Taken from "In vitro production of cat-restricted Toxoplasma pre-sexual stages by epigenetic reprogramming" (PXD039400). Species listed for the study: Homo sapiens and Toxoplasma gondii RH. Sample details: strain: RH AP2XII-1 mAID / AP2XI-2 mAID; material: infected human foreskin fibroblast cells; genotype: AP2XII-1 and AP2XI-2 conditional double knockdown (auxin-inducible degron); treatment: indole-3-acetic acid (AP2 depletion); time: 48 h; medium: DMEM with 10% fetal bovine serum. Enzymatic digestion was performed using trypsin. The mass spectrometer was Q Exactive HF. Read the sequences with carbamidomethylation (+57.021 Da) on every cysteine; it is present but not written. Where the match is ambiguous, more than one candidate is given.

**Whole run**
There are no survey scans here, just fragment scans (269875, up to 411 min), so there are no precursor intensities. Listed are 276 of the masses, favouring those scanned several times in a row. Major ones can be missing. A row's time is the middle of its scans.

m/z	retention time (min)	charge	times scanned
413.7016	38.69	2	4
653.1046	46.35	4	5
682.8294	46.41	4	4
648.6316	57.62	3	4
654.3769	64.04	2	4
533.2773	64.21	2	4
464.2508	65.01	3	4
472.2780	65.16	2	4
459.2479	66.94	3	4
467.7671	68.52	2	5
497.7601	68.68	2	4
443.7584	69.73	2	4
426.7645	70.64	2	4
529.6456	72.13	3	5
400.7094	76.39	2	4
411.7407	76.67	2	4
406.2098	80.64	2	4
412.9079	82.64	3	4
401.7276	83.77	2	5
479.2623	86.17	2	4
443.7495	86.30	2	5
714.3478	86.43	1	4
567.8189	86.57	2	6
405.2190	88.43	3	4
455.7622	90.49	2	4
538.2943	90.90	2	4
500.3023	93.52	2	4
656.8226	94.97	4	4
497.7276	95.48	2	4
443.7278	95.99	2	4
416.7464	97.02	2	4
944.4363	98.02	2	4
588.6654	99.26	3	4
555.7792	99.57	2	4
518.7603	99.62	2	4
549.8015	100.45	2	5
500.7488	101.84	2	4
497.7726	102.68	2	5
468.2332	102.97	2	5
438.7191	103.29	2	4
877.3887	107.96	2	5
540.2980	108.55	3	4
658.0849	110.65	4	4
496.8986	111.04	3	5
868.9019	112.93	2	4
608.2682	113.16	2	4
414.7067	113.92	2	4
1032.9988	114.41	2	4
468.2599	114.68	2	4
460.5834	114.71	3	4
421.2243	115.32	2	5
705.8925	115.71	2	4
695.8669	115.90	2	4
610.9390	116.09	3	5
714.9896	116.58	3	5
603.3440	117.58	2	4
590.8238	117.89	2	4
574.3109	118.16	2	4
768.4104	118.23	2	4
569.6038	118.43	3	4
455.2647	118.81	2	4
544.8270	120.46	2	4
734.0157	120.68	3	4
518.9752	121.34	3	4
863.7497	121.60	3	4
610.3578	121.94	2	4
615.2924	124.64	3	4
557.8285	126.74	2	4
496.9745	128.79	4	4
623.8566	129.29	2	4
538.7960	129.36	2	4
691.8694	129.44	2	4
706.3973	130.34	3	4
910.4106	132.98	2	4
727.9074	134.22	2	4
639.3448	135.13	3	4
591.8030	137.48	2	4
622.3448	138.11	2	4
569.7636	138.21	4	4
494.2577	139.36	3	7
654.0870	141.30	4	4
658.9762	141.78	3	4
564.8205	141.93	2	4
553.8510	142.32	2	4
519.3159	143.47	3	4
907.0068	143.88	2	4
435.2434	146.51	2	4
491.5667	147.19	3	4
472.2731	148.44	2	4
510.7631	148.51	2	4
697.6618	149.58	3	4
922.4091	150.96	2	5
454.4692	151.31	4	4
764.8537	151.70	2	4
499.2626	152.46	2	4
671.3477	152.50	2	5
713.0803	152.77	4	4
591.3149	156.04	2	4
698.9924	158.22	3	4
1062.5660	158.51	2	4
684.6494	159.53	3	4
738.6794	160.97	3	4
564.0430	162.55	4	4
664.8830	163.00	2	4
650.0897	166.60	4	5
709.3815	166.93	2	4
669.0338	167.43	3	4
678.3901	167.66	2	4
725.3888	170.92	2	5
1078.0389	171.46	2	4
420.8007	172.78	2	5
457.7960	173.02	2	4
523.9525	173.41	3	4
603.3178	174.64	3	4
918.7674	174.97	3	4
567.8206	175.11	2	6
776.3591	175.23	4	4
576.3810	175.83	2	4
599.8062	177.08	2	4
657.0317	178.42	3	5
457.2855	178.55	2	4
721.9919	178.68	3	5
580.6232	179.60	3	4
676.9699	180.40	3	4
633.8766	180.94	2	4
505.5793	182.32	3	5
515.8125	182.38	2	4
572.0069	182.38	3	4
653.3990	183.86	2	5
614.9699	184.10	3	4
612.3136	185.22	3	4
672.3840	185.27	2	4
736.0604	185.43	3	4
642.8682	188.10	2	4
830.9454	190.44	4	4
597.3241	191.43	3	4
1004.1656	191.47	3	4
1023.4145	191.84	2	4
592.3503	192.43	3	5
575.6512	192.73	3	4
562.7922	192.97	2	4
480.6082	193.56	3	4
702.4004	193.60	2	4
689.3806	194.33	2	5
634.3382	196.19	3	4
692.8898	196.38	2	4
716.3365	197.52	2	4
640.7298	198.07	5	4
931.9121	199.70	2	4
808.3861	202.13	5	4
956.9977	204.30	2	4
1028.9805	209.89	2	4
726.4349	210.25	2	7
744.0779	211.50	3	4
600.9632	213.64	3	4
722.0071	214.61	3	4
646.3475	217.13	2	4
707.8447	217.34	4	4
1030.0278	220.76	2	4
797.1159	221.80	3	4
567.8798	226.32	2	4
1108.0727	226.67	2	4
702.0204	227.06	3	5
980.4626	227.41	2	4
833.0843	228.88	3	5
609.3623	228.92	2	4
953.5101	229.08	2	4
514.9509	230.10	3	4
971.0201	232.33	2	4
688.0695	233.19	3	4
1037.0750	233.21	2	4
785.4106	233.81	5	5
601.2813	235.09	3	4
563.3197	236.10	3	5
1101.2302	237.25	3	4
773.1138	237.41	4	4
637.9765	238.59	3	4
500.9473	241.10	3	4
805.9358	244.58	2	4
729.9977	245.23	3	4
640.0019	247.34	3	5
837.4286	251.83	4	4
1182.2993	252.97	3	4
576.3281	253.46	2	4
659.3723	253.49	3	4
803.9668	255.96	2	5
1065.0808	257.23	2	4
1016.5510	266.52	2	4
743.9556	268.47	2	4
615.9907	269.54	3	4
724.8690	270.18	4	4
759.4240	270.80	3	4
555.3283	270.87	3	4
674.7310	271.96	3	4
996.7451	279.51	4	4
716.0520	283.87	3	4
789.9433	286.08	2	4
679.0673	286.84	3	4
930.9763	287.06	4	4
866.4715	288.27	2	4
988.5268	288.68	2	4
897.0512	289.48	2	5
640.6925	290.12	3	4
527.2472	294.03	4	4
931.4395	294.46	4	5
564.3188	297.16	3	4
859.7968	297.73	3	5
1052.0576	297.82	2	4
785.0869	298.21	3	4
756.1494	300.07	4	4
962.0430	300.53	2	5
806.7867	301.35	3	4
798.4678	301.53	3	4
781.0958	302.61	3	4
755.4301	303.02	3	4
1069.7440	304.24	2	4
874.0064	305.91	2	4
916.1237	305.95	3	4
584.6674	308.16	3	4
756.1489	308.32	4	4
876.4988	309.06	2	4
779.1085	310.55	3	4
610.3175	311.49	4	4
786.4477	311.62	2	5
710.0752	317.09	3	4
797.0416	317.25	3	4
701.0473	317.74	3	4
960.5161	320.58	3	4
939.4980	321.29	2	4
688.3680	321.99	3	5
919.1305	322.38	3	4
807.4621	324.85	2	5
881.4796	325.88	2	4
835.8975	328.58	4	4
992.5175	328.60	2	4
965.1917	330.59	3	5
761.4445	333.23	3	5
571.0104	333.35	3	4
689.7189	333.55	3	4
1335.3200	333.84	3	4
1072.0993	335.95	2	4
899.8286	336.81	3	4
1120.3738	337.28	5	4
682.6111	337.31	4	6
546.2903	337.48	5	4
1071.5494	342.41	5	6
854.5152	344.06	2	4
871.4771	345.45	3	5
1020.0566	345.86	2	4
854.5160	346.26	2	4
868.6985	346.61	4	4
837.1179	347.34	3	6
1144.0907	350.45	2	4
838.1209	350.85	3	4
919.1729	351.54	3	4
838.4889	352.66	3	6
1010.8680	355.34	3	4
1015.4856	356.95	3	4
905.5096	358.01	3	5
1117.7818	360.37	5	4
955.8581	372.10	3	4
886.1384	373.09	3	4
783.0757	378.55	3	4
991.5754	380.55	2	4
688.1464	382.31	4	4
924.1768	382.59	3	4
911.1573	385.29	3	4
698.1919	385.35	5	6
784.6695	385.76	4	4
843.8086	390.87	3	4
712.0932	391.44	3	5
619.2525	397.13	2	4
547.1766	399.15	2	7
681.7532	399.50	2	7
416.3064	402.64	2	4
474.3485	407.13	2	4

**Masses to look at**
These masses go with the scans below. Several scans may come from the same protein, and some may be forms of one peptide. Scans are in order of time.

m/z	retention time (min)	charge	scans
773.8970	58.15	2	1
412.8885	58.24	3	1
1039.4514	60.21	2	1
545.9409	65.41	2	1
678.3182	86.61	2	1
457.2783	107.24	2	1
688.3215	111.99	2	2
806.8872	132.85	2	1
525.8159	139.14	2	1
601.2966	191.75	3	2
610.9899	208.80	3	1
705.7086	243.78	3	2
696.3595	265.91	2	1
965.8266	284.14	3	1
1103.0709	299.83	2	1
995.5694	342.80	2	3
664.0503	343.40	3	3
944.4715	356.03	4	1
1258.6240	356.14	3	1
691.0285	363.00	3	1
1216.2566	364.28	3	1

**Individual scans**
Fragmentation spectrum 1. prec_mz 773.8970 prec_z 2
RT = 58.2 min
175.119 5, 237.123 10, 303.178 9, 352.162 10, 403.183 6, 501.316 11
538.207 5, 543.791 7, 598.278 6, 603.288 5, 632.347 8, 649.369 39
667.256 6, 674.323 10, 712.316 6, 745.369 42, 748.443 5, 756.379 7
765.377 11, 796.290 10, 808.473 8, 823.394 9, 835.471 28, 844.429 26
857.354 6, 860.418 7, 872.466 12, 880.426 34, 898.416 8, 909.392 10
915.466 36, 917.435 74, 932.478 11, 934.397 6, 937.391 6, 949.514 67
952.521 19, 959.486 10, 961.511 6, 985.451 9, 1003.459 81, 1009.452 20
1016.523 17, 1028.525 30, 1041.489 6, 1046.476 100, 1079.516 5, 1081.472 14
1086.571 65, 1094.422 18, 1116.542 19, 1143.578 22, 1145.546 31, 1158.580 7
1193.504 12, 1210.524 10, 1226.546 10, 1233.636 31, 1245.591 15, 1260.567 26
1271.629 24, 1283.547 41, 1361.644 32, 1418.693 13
Top hit: GQQFHNSVPLYTR [high, 99%]
Protein: NOL1/NOP2/sun family domain-containing protein (BN1205_082290, B9PTZ1, Toxoplasma gondii)
Peak annotations: [(175.12, "y1"), (543.79, "y9 2+"), (598.28, "b5"), (632.35, "y5-NH3"), (649.37, "y5"), (712.32, "b6"), (745.37, "y12 2+"), (748.44, "y6"), (765.38, "parent-NH3 2+"), (835.47, "y7"), (898.42, "b8"), (932.48, "y8-NH3"), (949.51, "y8"), (1086.57, "y9"), (1233.64, "y10"), (1271.63, "b11")]

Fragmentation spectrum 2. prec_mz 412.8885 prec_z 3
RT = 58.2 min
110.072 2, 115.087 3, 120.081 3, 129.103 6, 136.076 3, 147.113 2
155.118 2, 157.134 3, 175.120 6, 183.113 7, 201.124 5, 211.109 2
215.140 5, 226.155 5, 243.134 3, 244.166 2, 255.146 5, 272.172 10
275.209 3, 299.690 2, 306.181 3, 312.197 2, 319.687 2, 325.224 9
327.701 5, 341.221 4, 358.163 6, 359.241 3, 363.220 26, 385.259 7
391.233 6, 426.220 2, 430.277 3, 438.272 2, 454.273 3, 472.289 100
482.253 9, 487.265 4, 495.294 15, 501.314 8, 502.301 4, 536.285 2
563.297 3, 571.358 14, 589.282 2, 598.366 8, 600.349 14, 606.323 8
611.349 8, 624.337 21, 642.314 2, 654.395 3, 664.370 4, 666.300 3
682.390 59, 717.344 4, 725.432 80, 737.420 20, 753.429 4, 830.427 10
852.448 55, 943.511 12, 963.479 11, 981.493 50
Top hit: AALEDLEGYKK [high, 99%]
Protein: Myosin-B/C (O00936, Toxoplasma gondii)
Peak annotations: [(115.09, "a2"), (129.10, "y1-H2O"), (136.08, "immonium Y"), (147.11, "y1"), (275.21, "y2"), (358.16, "internal-LED"), (438.27, "y3"), (495.29, "y4"), (606.32, "y5-H2O"), (624.34, "y5"), (737.42, "y6"), (852.45, "y7"), (963.48, "y8-H2O"), (981.49, "y8")]

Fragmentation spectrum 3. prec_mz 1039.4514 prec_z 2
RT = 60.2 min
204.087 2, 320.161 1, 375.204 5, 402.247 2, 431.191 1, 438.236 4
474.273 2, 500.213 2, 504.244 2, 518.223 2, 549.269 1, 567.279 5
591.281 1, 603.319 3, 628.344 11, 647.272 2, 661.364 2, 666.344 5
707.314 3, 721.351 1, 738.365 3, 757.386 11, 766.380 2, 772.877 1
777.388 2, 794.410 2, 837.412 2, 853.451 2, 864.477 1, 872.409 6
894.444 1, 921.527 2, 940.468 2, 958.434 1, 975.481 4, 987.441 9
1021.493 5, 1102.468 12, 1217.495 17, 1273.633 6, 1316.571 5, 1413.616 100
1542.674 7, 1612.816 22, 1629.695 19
Top hit: FATESEPVDDDDEPEGIGR [high, 99%]
Protein: NOL1/NOP2/sun family domain-containing protein (BN1205_082290, B9PTZ1, Toxoplasma gondii)
Peak annotations: [(320.16, "b3"), (402.25, "y4"), (431.19, "b4-H2O"), (518.22, "b5-H2O"), (628.34, "y6"), (647.27, "b6-H2O"), (707.31, "y13 2+"), (757.39, "y7"), (872.41, "y8"), (987.44, "y9"), (1102.47, "y10"), (1217.50, "y11"), (1316.57, "y12"), (1413.62, "y13"), (1542.67, "y14"), (1629.70, "y15")]

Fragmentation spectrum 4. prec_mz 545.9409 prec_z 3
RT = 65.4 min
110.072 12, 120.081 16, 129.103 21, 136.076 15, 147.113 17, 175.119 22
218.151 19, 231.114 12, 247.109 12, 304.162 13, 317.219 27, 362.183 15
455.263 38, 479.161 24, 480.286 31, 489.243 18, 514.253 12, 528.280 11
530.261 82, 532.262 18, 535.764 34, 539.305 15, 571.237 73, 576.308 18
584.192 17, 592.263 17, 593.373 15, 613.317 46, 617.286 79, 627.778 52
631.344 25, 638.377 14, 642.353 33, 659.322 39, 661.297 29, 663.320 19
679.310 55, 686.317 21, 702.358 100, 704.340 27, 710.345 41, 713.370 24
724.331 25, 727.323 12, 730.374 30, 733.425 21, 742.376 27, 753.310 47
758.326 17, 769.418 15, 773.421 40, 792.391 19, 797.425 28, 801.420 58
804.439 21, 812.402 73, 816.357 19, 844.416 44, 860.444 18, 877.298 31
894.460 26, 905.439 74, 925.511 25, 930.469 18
Top hit: HLEPDSINISPEER [high, 99%]
Protein: Myosin-B/C (O00936, Toxoplasma gondii)
Peak annotations: [(110.07, "immonium H"), (175.12, "y1"), (304.16, "y2"), (362.18, "b3-H2O"), (514.25, "y9-NH3 2+"), (530.26, "y4"), (617.29, "y5"), (661.30, "b6-H2O"), (679.31, "b6"), (730.37, "y6"), (792.39, "b7"), (844.42, "y7")]

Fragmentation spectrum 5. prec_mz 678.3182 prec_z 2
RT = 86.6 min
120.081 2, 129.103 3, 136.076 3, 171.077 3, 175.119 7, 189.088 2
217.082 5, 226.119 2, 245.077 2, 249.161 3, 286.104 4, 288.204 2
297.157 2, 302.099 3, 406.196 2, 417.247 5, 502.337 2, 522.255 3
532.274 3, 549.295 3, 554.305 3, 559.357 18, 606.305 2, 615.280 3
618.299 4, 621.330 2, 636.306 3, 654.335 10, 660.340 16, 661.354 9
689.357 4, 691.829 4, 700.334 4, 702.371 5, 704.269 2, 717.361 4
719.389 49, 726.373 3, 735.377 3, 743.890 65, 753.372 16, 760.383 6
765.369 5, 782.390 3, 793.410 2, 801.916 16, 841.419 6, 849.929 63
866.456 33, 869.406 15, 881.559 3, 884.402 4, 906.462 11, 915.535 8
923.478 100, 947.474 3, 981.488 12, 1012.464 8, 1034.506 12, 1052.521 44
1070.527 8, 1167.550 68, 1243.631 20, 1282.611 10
Top hit: STDEGFCGTILR [high, 99%]
Protein: Myosin-B/C (O00936, Toxoplasma gondii)
Peak annotations: [(120.08, "immonium F"), (171.08, "b2-H2O"), (175.12, "y1"), (189.09, "b2"), (217.08, "internal-TD"), (245.08, "internal-DE"), (286.10, "b3-H2O"), (288.20, "y2"), (302.10, "internal-DEG"), (502.34, "y4"), (559.36, "y5"), (719.39, "y6"), (866.46, "y7"), (923.48, "y8"), (1034.51, "y9-H2O"), (1052.52, "y9"), (1167.55, "y10")]

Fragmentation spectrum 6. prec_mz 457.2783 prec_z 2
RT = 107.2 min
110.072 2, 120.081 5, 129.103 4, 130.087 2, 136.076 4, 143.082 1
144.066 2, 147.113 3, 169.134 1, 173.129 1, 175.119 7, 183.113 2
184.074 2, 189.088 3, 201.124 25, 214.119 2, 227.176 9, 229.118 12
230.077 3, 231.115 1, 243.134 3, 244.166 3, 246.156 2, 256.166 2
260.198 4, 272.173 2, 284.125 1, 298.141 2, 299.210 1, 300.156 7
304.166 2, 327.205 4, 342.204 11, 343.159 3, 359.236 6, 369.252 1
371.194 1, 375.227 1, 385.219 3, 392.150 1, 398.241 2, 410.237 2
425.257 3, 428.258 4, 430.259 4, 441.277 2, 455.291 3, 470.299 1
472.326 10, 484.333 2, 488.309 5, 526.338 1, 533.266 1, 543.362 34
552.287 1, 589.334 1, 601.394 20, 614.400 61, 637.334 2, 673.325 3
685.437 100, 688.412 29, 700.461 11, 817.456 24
Top hit: DLAAALIAR [high, 99%]
Protein: NOL1/NOP2/sun family domain-containing protein (BN1205_082290, B9PTZ1, Toxoplasma gondii)
Peak annotations: [(143.08, "internal-AA"), (175.12, "y1"), (201.12, "a2"), (214.12, "internal-AAA"), (227.18, "internal-LI"), (229.12, "b2"), (246.16, "y2"), (256.17, "internal-LAA"), (300.16, "b3"), (327.21, "internal-LAAA"), (369.25, "internal-AALI"), (371.19, "b4"), (472.33, "y4"), (526.34, "y5-NH3"), (543.36, "y5"), (614.40, "y6"), (685.44, "y7")]

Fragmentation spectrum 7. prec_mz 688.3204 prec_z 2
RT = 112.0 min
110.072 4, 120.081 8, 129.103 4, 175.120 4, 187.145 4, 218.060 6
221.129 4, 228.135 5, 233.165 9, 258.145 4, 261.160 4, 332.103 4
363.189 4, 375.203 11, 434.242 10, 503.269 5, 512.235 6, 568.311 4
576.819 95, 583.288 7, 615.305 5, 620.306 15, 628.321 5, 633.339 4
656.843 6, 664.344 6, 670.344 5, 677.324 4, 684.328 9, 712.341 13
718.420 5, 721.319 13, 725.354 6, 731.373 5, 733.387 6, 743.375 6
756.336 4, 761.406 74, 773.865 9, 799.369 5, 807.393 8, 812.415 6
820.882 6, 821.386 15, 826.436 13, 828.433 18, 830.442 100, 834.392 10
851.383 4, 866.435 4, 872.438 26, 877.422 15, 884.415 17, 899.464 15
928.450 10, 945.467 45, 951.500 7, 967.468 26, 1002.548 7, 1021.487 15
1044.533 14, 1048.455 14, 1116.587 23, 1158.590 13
Top hit: GCNVDPLGEWTK [high, 99%]
Protein: NOL1/NOP2/sun family domain-containing protein (BN1205_082290, B9PTZ1, Toxoplasma gondii)
Peak annotations: [(129.10, "y1-H2O"), (218.06, "b2"), (332.10, "b3"), (434.24, "y3"), (583.29, "internal-PLGEW"), (620.31, "y5"), (733.39, "y6"), (756.34, "b7"), (830.44, "y7"), (928.45, "y8-NH3"), (945.47, "y8"), (1044.53, "y9"), (1158.59, "y10")]

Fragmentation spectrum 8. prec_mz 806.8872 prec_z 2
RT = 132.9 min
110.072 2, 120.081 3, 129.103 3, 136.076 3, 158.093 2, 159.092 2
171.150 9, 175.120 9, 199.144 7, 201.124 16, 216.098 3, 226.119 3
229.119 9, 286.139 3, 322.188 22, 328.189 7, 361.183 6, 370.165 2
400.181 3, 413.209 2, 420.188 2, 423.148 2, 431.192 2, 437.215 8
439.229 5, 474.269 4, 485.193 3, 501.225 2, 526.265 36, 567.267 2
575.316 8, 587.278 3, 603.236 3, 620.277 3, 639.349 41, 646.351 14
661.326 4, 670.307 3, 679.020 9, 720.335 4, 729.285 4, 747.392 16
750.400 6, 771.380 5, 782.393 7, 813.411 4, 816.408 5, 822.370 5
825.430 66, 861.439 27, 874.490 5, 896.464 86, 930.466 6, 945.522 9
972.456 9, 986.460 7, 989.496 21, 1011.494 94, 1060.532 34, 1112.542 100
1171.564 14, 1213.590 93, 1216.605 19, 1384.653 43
Top hit: DLGNTTDAWISTYR [high, 99%]
Protein: Myosin-B/C (O00936, Toxoplasma gondii)
Peak annotations: [(136.08, "immonium Y"), (158.09, "y1-NH3"), (159.09, "immonium W"), (175.12, "y1"), (201.12, "a2"), (216.10, "internal-NT"), (229.12, "b2"), (286.14, "b3"), (400.18, "b4"), (439.23, "y3"), (526.27, "y4"), (639.35, "y5"), (825.43, "y6"), (896.46, "y7"), (1011.49, "y8"), (1112.54, "y9"), (1213.59, "y10"), (1384.65, "y12")]

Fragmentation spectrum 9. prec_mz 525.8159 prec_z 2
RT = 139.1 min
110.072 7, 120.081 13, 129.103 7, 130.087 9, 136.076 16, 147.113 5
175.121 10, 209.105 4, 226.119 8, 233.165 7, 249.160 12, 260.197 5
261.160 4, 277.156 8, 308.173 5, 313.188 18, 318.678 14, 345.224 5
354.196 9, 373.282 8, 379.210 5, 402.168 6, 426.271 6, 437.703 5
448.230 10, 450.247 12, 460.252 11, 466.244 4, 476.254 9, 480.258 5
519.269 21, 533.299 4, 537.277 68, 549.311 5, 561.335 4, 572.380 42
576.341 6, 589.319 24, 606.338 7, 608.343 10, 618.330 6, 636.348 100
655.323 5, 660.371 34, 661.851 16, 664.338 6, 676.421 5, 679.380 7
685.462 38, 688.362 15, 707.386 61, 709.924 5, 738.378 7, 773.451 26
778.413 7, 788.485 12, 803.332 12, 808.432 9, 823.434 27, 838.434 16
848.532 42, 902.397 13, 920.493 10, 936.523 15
Top hit: TTYIAQLLK [high, 99%]
Protein: NOL1/NOP2/sun family domain-containing protein (BN1205_082290, B9PTZ1, Toxoplasma gondii)
Peak annotations: [(129.10, "y1-H2O"), (130.09, "y1-NH3"), (136.08, "immonium Y"), (147.11, "y1"), (260.20, "y2"), (373.28, "y3"), (572.38, "y5"), (685.46, "y6"), (848.53, "y7")]

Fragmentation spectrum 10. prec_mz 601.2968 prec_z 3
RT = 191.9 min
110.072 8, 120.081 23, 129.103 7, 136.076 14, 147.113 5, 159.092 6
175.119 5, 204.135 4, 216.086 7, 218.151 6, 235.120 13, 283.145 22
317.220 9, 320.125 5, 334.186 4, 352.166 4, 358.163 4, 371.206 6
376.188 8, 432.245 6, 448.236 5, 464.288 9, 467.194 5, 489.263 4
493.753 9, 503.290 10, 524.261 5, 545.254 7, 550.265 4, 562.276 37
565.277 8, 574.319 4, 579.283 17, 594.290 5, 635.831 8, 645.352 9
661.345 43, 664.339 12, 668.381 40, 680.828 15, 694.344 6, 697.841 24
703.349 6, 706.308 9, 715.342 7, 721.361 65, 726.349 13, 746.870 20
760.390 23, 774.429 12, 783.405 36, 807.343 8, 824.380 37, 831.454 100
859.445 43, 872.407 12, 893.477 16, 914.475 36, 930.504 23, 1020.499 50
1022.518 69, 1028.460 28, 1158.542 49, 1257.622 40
Top hit: FYPHVNNFDGFFVAK [high, 99%]
Protein: NOL1/NOP2/sun family domain-containing protein (BN1205_082290, B9PTZ1, Toxoplasma gondii)
Peak annotations: [(110.07, "immonium H"), (120.08, "immonium F"), (129.10, "y1-H2O"), (136.08, "immonium Y"), (147.11, "y1"), (218.15, "y2"), (283.15, "a2"), (317.22, "y3"), (320.13, "internal-FDG"), (334.19, "internal-PHV"), (352.17, "internal-GFF"), (464.29, "y4"), (467.19, "internal-FDGF"), (545.25, "b4"), (562.28, "internal-PHVNN"), (668.38, "y6"), (697.84, "y12 2+"), (783.41, "y7"), (872.41, "b7"), (1257.62, "y11")]

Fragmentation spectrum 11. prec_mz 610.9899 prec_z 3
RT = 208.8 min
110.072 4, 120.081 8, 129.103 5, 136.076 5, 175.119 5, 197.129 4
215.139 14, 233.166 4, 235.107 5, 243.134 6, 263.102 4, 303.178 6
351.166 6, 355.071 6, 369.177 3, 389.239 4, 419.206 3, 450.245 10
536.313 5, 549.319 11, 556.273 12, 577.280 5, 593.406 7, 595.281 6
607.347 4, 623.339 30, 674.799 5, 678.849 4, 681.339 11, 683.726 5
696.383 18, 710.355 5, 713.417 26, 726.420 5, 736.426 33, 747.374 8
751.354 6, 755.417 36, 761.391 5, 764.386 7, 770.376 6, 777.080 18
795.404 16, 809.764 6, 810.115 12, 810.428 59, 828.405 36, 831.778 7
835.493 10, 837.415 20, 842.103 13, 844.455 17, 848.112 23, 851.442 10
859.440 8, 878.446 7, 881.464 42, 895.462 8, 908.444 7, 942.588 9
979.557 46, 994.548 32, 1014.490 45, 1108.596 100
Top hit: IEETLHNLANFVQFR [high, 99%]
Protein: NOL1/NOP2/sun family domain-containing protein (BN1205_082290, B9PTZ1, Toxoplasma gondii)
Peak annotations: [(110.07, "immonium H"), (120.08, "immonium F"), (175.12, "y1"), (215.14, "a2"), (243.13, "b2"), (419.21, "b7 2+"), (450.25, "y3"), (549.32, "y4"), (623.34, "y10 2+"), (696.38, "y5"), (810.43, "y6"), (837.42, "b7"), (859.44, "y14 2+"), (881.46, "y7"), (994.55, "y8"), (1108.60, "y9")]
Likely interfering peptide: EIGSVISFLEK, charge 2, m/z 611.34; its peaks: y3 389.24, y4 536.31, y6 736.43, y7 835.49

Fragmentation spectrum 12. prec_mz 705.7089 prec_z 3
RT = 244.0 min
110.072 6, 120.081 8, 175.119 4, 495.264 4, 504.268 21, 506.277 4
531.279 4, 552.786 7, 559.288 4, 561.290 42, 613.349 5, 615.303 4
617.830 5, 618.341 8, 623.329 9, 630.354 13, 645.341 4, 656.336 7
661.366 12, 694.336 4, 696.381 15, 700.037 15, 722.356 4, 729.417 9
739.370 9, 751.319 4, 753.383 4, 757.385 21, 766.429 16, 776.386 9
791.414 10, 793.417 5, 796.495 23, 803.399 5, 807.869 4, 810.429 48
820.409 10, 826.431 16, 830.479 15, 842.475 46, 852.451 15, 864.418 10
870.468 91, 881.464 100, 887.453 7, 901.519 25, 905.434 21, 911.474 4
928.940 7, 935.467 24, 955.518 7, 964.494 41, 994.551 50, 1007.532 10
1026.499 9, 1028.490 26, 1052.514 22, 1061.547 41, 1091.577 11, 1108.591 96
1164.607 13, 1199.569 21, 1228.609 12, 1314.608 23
Against scan 11, this peptide measures about 284.16 Da heavier. Shared peaks include scan 11's y1, y5, y6, y7, y8, y9 and y10 2+. Moved by the same mass, divided by the ion's charge: scan 11's b7 2+ to 561.29 (b9 2+ here).
Top hit: QRIEETLHNLANFVQFR [high, 99%]
Protein: NOL1/NOP2/sun family domain-containing protein (BN1205_082290, B9PTZ1, Toxoplasma gondii)
Peak annotations: [(110.07, "immonium H"), (120.08, "immonium F"), (175.12, "y1"), (495.26, "b8-H2O 2+"), (504.27, "b8 2+"), (561.29, "b9 2+"), (617.83, "b10 2+"), (623.33, "y10 2+"), (656.34, "b5"), (696.38, "y5"), (700.04, "parent-NH3 3+"), (739.37, "b6-H2O"), (757.39, "b6"), (810.43, "y6"), (842.48, "a7"), (852.45, "b7-H2O"), (870.47, "b7"), (881.46, "y7"), (994.55, "y8"), (1007.53, "b8"), (1108.59, "y9")]
Likely interfering peptide: LKQQYFFVCATVQDVLR, charge 3, m/z 705.71; its peaks: y5 630.35, b5 661.37, y7 830.48, y9 1061.55

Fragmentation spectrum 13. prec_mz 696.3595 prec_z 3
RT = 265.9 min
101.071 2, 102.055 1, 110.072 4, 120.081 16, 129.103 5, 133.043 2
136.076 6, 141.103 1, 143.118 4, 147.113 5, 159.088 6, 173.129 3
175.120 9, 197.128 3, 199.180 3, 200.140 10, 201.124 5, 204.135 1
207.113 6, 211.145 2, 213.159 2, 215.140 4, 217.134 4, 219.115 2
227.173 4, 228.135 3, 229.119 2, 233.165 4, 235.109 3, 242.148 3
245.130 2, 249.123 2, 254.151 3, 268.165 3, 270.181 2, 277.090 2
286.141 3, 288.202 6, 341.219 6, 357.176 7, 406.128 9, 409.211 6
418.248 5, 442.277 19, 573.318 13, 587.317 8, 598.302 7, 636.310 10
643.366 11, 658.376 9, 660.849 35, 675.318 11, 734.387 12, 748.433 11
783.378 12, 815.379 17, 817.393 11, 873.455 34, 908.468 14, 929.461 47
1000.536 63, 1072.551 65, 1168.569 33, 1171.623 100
Top hit: NLEEM[Oxidation]IGIVAQTEAHFIR [fairly high, 90%]
Protein: Myosin-B/C (O00936, Toxoplasma gondii)
Peak annotations: [(101.07, "immonium Q"), (102.06, "immonium E"), (110.07, "immonium H"), (120.08, "immonium F"), (175.12, "y1"), (200.14, "a2"), (228.14, "b2"), (270.18, "internal-GIV"), (288.20, "y2"), (341.22, "internal-GIVA"), (357.18, "b3"), (406.13, "internal-EEM[Oxidation]"), (418.25, "y3-NH3"), (643.37, "y5"), (873.46, "y7"), (1072.55, "y9"), (1171.62, "y10")]

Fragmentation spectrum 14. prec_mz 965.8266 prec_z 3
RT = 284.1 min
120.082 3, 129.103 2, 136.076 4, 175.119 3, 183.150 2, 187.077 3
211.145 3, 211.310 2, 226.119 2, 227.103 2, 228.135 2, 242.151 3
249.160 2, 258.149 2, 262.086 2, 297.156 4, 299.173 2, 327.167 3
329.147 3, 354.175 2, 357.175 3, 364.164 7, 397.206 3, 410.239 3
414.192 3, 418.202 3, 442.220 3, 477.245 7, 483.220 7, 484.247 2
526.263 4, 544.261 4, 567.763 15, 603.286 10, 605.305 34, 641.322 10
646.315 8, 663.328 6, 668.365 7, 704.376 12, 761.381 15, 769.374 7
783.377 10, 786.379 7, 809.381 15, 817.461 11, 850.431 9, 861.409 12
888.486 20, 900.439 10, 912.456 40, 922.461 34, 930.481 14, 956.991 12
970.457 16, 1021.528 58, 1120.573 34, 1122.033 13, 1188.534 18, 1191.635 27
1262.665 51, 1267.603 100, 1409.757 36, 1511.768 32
Top hit: LYQAEGVPTEALEYTDNLALVGALCGK [fairly high, 90%]
Protein: Myosin-B/C (O00936, Toxoplasma gondii)
Peak annotations: [(129.10, "y1-H2O"), (136.08, "immonium Y"), (249.16, "a2"), (364.16, "y3"), (477.25, "y4"), (605.31, "y6"), (704.38, "y7"), (761.38, "b7"), (817.46, "y8"), (888.49, "y9")]
Likely interfering peptide: GSTTATFAAVVLYVENER, charge 2, m/z 964.49; its peaks: y1 175.12, y3 418.20, y5 646.32, y6 809.38, y7 922.46, y8 1021.53, y10 1191.64, y11 1262.67

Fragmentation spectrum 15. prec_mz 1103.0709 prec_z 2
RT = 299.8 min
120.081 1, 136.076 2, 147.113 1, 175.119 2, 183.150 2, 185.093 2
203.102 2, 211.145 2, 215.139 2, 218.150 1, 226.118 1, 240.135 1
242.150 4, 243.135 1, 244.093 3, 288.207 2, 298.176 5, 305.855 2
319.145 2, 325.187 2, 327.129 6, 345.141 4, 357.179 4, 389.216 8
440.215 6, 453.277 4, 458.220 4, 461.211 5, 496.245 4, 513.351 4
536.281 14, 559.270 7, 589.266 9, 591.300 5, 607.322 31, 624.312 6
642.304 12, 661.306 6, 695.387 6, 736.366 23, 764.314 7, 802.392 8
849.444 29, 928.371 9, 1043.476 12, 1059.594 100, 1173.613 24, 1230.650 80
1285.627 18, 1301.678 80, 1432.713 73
Top hit: TTIQDTIMAGNPILEAFGNAK [high, 99%]
Protein: Myosin-B/C (O00936, Toxoplasma gondii)
Peak annotations: [(120.08, "immonium F"), (147.11, "y1"), (183.15, "internal-PI-CO"), (185.09, "b2-H2O"), (203.10, "b2"), (211.15, "internal-PI"), (215.14, "internal-TI"), (218.15, "y2"), (242.15, "internal-IQ"), (243.14, "internal-LE"), (244.09, "internal-QD"), (298.18, "b3-H2O"), (325.19, "internal-NPI"), (327.13, "internal-QDT-H2O"), (345.14, "internal-QDT"), (357.18, "internal-IQD"), (389.22, "y4"), (536.28, "y5"), (559.27, "b5"), (607.32, "y6"), (642.30, "b6-H2O"), (736.37, "y7"), (849.44, "y8"), (1059.59, "y10"), (1173.61, "y11"), (1230.65, "y12"), (1301.68, "y13"), (1432.71, "y14")]

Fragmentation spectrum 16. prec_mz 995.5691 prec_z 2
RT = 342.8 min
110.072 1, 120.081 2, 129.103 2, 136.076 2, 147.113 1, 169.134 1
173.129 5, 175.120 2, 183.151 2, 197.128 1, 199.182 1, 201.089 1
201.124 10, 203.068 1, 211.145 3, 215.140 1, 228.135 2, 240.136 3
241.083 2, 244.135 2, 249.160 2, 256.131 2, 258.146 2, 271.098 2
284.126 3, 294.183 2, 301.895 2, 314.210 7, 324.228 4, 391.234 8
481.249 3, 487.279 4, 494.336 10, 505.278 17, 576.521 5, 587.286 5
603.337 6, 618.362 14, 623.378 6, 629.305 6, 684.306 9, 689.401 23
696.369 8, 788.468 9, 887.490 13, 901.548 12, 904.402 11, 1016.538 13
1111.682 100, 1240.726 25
Top hit: SIIYTTAEPLLVAINPFK [high, 99%]
Protein: Myosin-B/C (O00936, Toxoplasma gondii)
Peak annotations: [(120.08, "immonium F"), (129.10, "y1-H2O"), (136.08, "immonium Y"), (147.11, "y1"), (173.13, "a2"), (183.15, "internal-PL-CO"), (201.09, "internal-AE"), (201.12, "b2"), (211.15, "internal-PL"), (228.14, "internal-IN"), (294.18, "y2"), (314.21, "b3"), (324.23, "internal-PLL"), (391.23, "y3"), (494.34, "internal-PLLVA"), (505.28, "y4"), (618.36, "y5"), (689.40, "y6"), (788.47, "y7"), (901.55, "y8"), (1111.68, "y10"), (1240.73, "y11")]

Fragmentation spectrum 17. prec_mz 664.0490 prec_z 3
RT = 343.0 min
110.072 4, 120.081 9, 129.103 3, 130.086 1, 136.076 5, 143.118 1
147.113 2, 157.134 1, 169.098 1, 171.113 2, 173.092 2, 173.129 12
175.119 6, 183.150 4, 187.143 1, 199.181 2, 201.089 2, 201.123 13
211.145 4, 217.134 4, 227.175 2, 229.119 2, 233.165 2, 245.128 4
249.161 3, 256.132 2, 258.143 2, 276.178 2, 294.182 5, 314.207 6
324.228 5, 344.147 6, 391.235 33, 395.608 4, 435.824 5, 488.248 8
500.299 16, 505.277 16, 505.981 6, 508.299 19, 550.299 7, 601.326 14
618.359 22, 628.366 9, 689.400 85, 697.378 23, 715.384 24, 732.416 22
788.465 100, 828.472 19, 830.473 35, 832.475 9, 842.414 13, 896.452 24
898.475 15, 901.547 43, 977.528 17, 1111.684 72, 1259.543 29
The same neutral mass as scan 16, at another charge and at about the same time. Recurring here: scan 16's y2, y3, y4, y5, y6, y7, y8 and y10.
Top hit: SIIYTTAEPLLVAINPFK [high, 99%]
Protein: Myosin-B/C (O00936, Toxoplasma gondii)
Peak annotations: [(120.08, "immonium F"), (129.10, "y1-H2O"), (130.09, "y1-NH3"), (136.08, "immonium Y"), (143.12, "internal-VA-CO"), (147.11, "y1"), (171.11, "internal-VA"), (173.09, "internal-TA"), (173.13, "a2"), (183.15, "internal-PL-CO"), (199.18, "internal-II-CO"), (201.09, "internal-AE"), (201.12, "b2"), (211.15, "internal-PL"), (217.13, "internal-PF-CO"), (227.18, "internal-II"), (245.13, "internal-PF"), (294.18, "y2"), (314.21, "b3"), (324.23, "internal-PLL"), (391.24, "y3"), (488.25, "y4-NH3"), (505.28, "y4"), (601.33, "y5-NH3"), (618.36, "y5"), (689.40, "y6"), (788.47, "y7"), (901.55, "y8"), (1111.68, "y10")]

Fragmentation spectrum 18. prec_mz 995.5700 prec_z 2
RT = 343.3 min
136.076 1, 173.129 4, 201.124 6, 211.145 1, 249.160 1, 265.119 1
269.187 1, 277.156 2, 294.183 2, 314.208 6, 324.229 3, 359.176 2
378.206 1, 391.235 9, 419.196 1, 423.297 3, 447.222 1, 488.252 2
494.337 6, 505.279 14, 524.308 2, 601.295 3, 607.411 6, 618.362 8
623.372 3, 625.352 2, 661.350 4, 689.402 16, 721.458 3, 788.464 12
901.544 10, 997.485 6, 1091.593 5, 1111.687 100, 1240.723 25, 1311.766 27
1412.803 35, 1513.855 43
The same neutral mass as scan 17, at another charge and at about the same time. Shared peaks include that scan's y2, y3, y4, y5, y6, y7, y8 and y10.
Top hit: SIIYTTAEPLLVAINPFK [high, 99%]
Protein: Myosin-B/C (O00936, Toxoplasma gondii)
Peak annotations: [(136.08, "immonium Y"), (173.13, "a2"), (201.12, "b2"), (211.15, "internal-PL"), (265.12, "internal-YT"), (277.16, "y2-NH3"), (294.18, "y2"), (314.21, "b3"), (324.23, "internal-PLL"), (391.24, "y3"), (423.30, "internal-PLLV"), (488.25, "y4-NH3"), (494.34, "internal-PLLVA"), (505.28, "y4"), (618.36, "y5"), (661.35, "b6-H2O"), (689.40, "y6"), (788.46, "y7"), (901.54, "y8"), (1111.69, "y10"), (1240.72, "y11"), (1311.77, "y12"), (1412.80, "y13"), (1513.86, "y14")]

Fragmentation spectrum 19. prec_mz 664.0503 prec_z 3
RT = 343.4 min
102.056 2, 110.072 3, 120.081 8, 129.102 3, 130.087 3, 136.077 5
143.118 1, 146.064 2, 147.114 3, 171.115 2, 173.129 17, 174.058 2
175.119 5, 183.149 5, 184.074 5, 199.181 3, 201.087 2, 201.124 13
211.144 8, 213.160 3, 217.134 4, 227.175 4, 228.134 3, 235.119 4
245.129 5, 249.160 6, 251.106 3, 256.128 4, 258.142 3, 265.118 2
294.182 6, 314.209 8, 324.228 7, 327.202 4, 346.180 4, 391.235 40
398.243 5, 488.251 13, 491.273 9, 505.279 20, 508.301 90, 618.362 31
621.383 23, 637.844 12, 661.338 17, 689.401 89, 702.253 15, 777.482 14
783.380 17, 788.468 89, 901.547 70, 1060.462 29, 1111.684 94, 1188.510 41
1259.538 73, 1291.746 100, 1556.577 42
Same neutral mass as scan 18, at another charge and at about the same time. Shared peaks include that scan's y2, y3, y4, y5, y6, y7, y8 and y10.
Top hit: SIIYTTAEPLLVAINPFK [high, 99%]
Protein: Myosin-B/C (O00936, Toxoplasma gondii)
Peak annotations: [(102.06, "immonium E"), (120.08, "immonium F"), (129.10, "y1-H2O"), (130.09, "y1-NH3"), (136.08, "immonium Y"), (143.12, "internal-VA-CO"), (147.11, "y1"), (171.12, "internal-VA"), (173.13, "a2"), (183.15, "internal-PL-CO"), (199.18, "internal-II-CO"), (201.09, "internal-AE"), (201.12, "b2"), (211.14, "internal-PL"), (213.16, "internal-LV"), (217.13, "internal-PF-CO"), (227.18, "internal-II"), (228.13, "internal-IN"), (245.13, "internal-PF"), (265.12, "internal-YT"), (294.18, "y2"), (314.21, "b3"), (324.23, "internal-PLL"), (391.24, "y3"), (398.24, "internal-VAIN"), (488.25, "y4-NH3"), (505.28, "y4"), (618.36, "y5"), (689.40, "y6"), (788.47, "y7"), (901.55, "y8"), (1111.68, "y10")]

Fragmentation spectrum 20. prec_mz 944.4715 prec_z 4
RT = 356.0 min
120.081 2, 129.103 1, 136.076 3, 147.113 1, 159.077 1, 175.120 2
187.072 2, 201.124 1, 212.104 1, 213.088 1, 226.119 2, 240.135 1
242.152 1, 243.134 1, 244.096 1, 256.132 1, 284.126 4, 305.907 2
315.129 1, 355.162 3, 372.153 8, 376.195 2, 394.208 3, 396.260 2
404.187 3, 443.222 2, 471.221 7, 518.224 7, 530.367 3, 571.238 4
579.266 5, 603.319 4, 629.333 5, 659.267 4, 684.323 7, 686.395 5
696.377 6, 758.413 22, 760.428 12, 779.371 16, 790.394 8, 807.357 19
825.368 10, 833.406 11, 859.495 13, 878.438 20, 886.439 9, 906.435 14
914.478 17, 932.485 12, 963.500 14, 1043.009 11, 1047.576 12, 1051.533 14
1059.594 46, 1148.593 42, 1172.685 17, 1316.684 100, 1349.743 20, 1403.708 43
Top hit: DAQGVPDAAYISPQSEEILEEACQLLSVDDAALKK as its M+1 isotope [fairly high, 90%]
Protein: Myosin-B/C (O00936, Toxoplasma gondii)
Peak annotations: [(129.10, "y1-H2O"), (136.08, "immonium Y"), (147.11, "y1"), (159.08, "a2"), (187.07, "b2"), (284.13, "internal-PDA"), (315.13, "b3"), (355.16, "internal-PDAA"), (372.15, "b4"), (471.22, "b5"), (518.22, "internal-PDAAY"), (530.37, "y5"), (571.24, "internal-PQSEE"), (684.32, "internal-PQSEEI"), (760.43, "y7"), (807.36, "b9-H2O"), (825.37, "b9"), (859.50, "y8"), (886.44, "y16-H2O 2+"), (1059.59, "y10"), (1172.69, "y11")]

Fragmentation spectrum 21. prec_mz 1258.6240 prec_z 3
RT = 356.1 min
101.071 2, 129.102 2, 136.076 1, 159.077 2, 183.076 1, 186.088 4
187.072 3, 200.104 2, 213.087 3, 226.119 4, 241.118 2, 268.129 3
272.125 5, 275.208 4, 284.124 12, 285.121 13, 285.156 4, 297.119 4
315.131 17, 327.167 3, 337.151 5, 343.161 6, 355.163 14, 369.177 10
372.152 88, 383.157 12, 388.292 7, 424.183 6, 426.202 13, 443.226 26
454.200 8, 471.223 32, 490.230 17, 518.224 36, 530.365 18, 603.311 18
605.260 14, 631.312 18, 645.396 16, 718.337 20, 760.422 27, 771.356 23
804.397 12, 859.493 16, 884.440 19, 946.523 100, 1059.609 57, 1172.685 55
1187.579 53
Top hit: DAQGVPDAAYISPQSEEILEEACQLLSVDDAALKK [fairly high, 90%]
Protein: Myosin-B/C (O00936, Toxoplasma gondii)
Peak annotations: [(101.07, "immonium Q"), (129.10, "y1-H2O"), (136.08, "immonium Y"), (159.08, "a2"), (186.09, "internal-QG"), (187.07, "b2"), (200.10, "internal-AQ"), (213.09, "internal-PD"), (226.12, "internal-PQ"), (275.21, "y2"), (284.12, "internal-PDA"), (285.16, "internal-QGV"), (297.12, "b3-H2O"), (315.13, "b3"), (355.16, "internal-PDAA"), (369.18, "internal-GVPD"), (372.15, "b4"), (388.29, "y3"), (443.23, "a5"), (454.20, "b5-NH3"), (471.22, "b5"), (518.22, "internal-PDAAY"), (530.37, "y5"), (631.31, "internal-PDAAYI"), (645.40, "y6"), (760.42, "y7"), (859.49, "y8"), (946.52, "y9"), (1059.61, "y10"), (1172.69, "y11")]

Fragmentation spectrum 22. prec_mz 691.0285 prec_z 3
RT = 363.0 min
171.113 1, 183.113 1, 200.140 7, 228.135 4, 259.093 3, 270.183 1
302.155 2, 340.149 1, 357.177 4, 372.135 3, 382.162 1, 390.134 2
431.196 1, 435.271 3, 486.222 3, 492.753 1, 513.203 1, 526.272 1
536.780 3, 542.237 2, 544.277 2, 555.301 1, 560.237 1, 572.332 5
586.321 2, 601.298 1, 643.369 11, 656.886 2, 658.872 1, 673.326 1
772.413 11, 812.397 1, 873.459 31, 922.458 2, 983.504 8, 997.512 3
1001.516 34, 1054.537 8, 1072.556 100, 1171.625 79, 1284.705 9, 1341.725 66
Relative to scan 13, the neutral mass is about 15.99 Da lighter. Recurring here: scan 13's b2, b3, y5, y7, y9 and y10.
Top hit: NLEEMIGIVAQTEAHFIR [high, 99%]
Protein: Myosin-B/C (O00936, Toxoplasma gondii)
Peak annotations: [(171.11, "internal-IG"), (200.14, "a2"), (228.14, "b2"), (259.09, "internal-EE"), (270.18, "internal-GIV"), (302.16, "internal-MIG"), (340.15, "b3-NH3"), (357.18, "b3"), (390.13, "internal-EEM"), (431.20, "internal-EMIG"), (435.27, "y3"), (486.22, "b4"), (492.75, "y8-NH3 2+"), (536.78, "y9 2+"), (555.30, "y4-NH3"), (572.33, "y4"), (586.32, "y10 2+"), (643.37, "y5"), (772.41, "y6"), (873.46, "y7"), (983.50, "y8-H2O"), (1001.52, "y8"), (1054.54, "y9-H2O"), (1072.56, "y9"), (1171.63, "y10"), (1284.71, "y11"), (1341.73, "y12")]

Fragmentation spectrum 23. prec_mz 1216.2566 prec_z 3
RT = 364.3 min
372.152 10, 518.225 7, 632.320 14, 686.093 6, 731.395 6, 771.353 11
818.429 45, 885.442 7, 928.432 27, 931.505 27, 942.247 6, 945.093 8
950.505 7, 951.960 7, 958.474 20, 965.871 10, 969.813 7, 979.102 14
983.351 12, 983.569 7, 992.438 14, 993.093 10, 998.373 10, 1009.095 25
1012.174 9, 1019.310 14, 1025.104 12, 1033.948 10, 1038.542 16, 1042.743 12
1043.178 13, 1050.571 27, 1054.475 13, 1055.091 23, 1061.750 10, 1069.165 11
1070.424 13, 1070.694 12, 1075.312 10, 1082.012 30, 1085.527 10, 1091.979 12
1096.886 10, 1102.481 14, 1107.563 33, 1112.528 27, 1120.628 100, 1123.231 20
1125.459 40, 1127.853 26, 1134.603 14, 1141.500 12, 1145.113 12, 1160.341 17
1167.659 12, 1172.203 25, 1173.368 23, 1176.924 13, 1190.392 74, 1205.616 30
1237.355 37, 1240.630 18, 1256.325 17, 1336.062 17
Top hit: DAQGVPDAAYISPQSEEILEEACQLLSVDDAALK as its M+1 isotope [low, 55%]
Protein: Myosin-B/C (O00936, Toxoplasma gondii), if the peptide is right
Peak annotations: [(372.15, "b4"), (632.32, "y6"), (731.40, "y7"), (818.43, "y8"), (931.51, "y9")]

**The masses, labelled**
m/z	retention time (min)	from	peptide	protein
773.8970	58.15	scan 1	GQQFHNSVPLYTR	NOL1/NOP2/sun family domain-containing protein (B9PTZ1)
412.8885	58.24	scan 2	AALEDLEGYKK	Myosin-B/C (O00936)
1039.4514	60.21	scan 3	FATESEPVDDDDEPEGIGR	NOL1/NOP2/sun family domain-containing protein (B9PTZ1)
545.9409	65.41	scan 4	HLEPDSINISPEER	Myosin-B/C (O00936)
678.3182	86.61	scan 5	STDEGFCGTILR	Myosin-B/C (O00936)
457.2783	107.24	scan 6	DLAAALIAR	NOL1/NOP2/sun family domain-containing protein (B9PTZ1)
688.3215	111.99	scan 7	GCNVDPLGEWTK	NOL1/NOP2/sun family domain-containing protein (B9PTZ1)
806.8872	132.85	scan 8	DLGNTTDAWISTYR	Myosin-B/C (O00936)
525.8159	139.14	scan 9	TTYIAQLLK	NOL1/NOP2/sun family domain-containing protein (B9PTZ1)
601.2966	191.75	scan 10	FYPHVNNFDGFFVAK	NOL1/NOP2/sun family domain-containing protein (B9PTZ1)
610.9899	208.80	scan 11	IEETLHNLANFVQFR	NOL1/NOP2/sun family domain-containing protein (B9PTZ1)
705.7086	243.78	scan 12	QRIEETLHNLANFVQFR	NOL1/NOP2/sun family domain-containing protein (B9PTZ1)
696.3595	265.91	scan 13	NLEEM[Oxidation]IGIVAQTEAHFIR	Myosin-B/C (O00936)
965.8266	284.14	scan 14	LYQAEGVPTEALEYTDNLALVGALCGK	Myosin-B/C (O00936)
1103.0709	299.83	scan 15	TTIQDTIMAGNPILEAFGNAK	Myosin-B/C (O00936)
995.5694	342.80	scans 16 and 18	SIIYTTAEPLLVAINPFK	Myosin-B/C (O00936)
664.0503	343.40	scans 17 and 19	SIIYTTAEPLLVAINPFK	Myosin-B/C (O00936)
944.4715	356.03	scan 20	DAQGVPDAAYISPQSEEILEEACQLLSVDDAALKK as its M+1 isotope	Myosin-B/C (O00936)
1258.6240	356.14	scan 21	DAQGVPDAAYISPQSEEILEEACQLLSVDDAALKK	Myosin-B/C (O00936)
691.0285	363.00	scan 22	NLEEMIGIVAQTEAHFIR	Myosin-B/C (O00936)
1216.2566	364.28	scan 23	DAQGVPDAAYISPQSEEILEEACQLLSVDDAALK as its M+1 isotope (uncertain)	Myosin-B/C (O00936), if the peptide is right

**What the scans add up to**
- Scans 1, 3, 6, 7, 9, 10, 11 and 12: 8 peptides of NOL1/NOP2/sun family domain-containing protein (BN1205_082290, B9PTZ1, Toxoplasma gondii). These scans cover residues 176-194, 220-236, 326-346, 402-410, 559-571 and 573-587 of its 804 residues.
- Scans 2, 4, 5, 8, 13, 14, 15, 16, 17, 18, 19, 20, 21 and 22: 9 peptides of Myosin-B/C (O00936, Toxoplasma gondii). These scans cover residues 132-163, 181-191, 225-245, 381-415, 518-544, 561-572, 658-675 and 823-836 of its 1171 residues. Scan 23 may belong here too.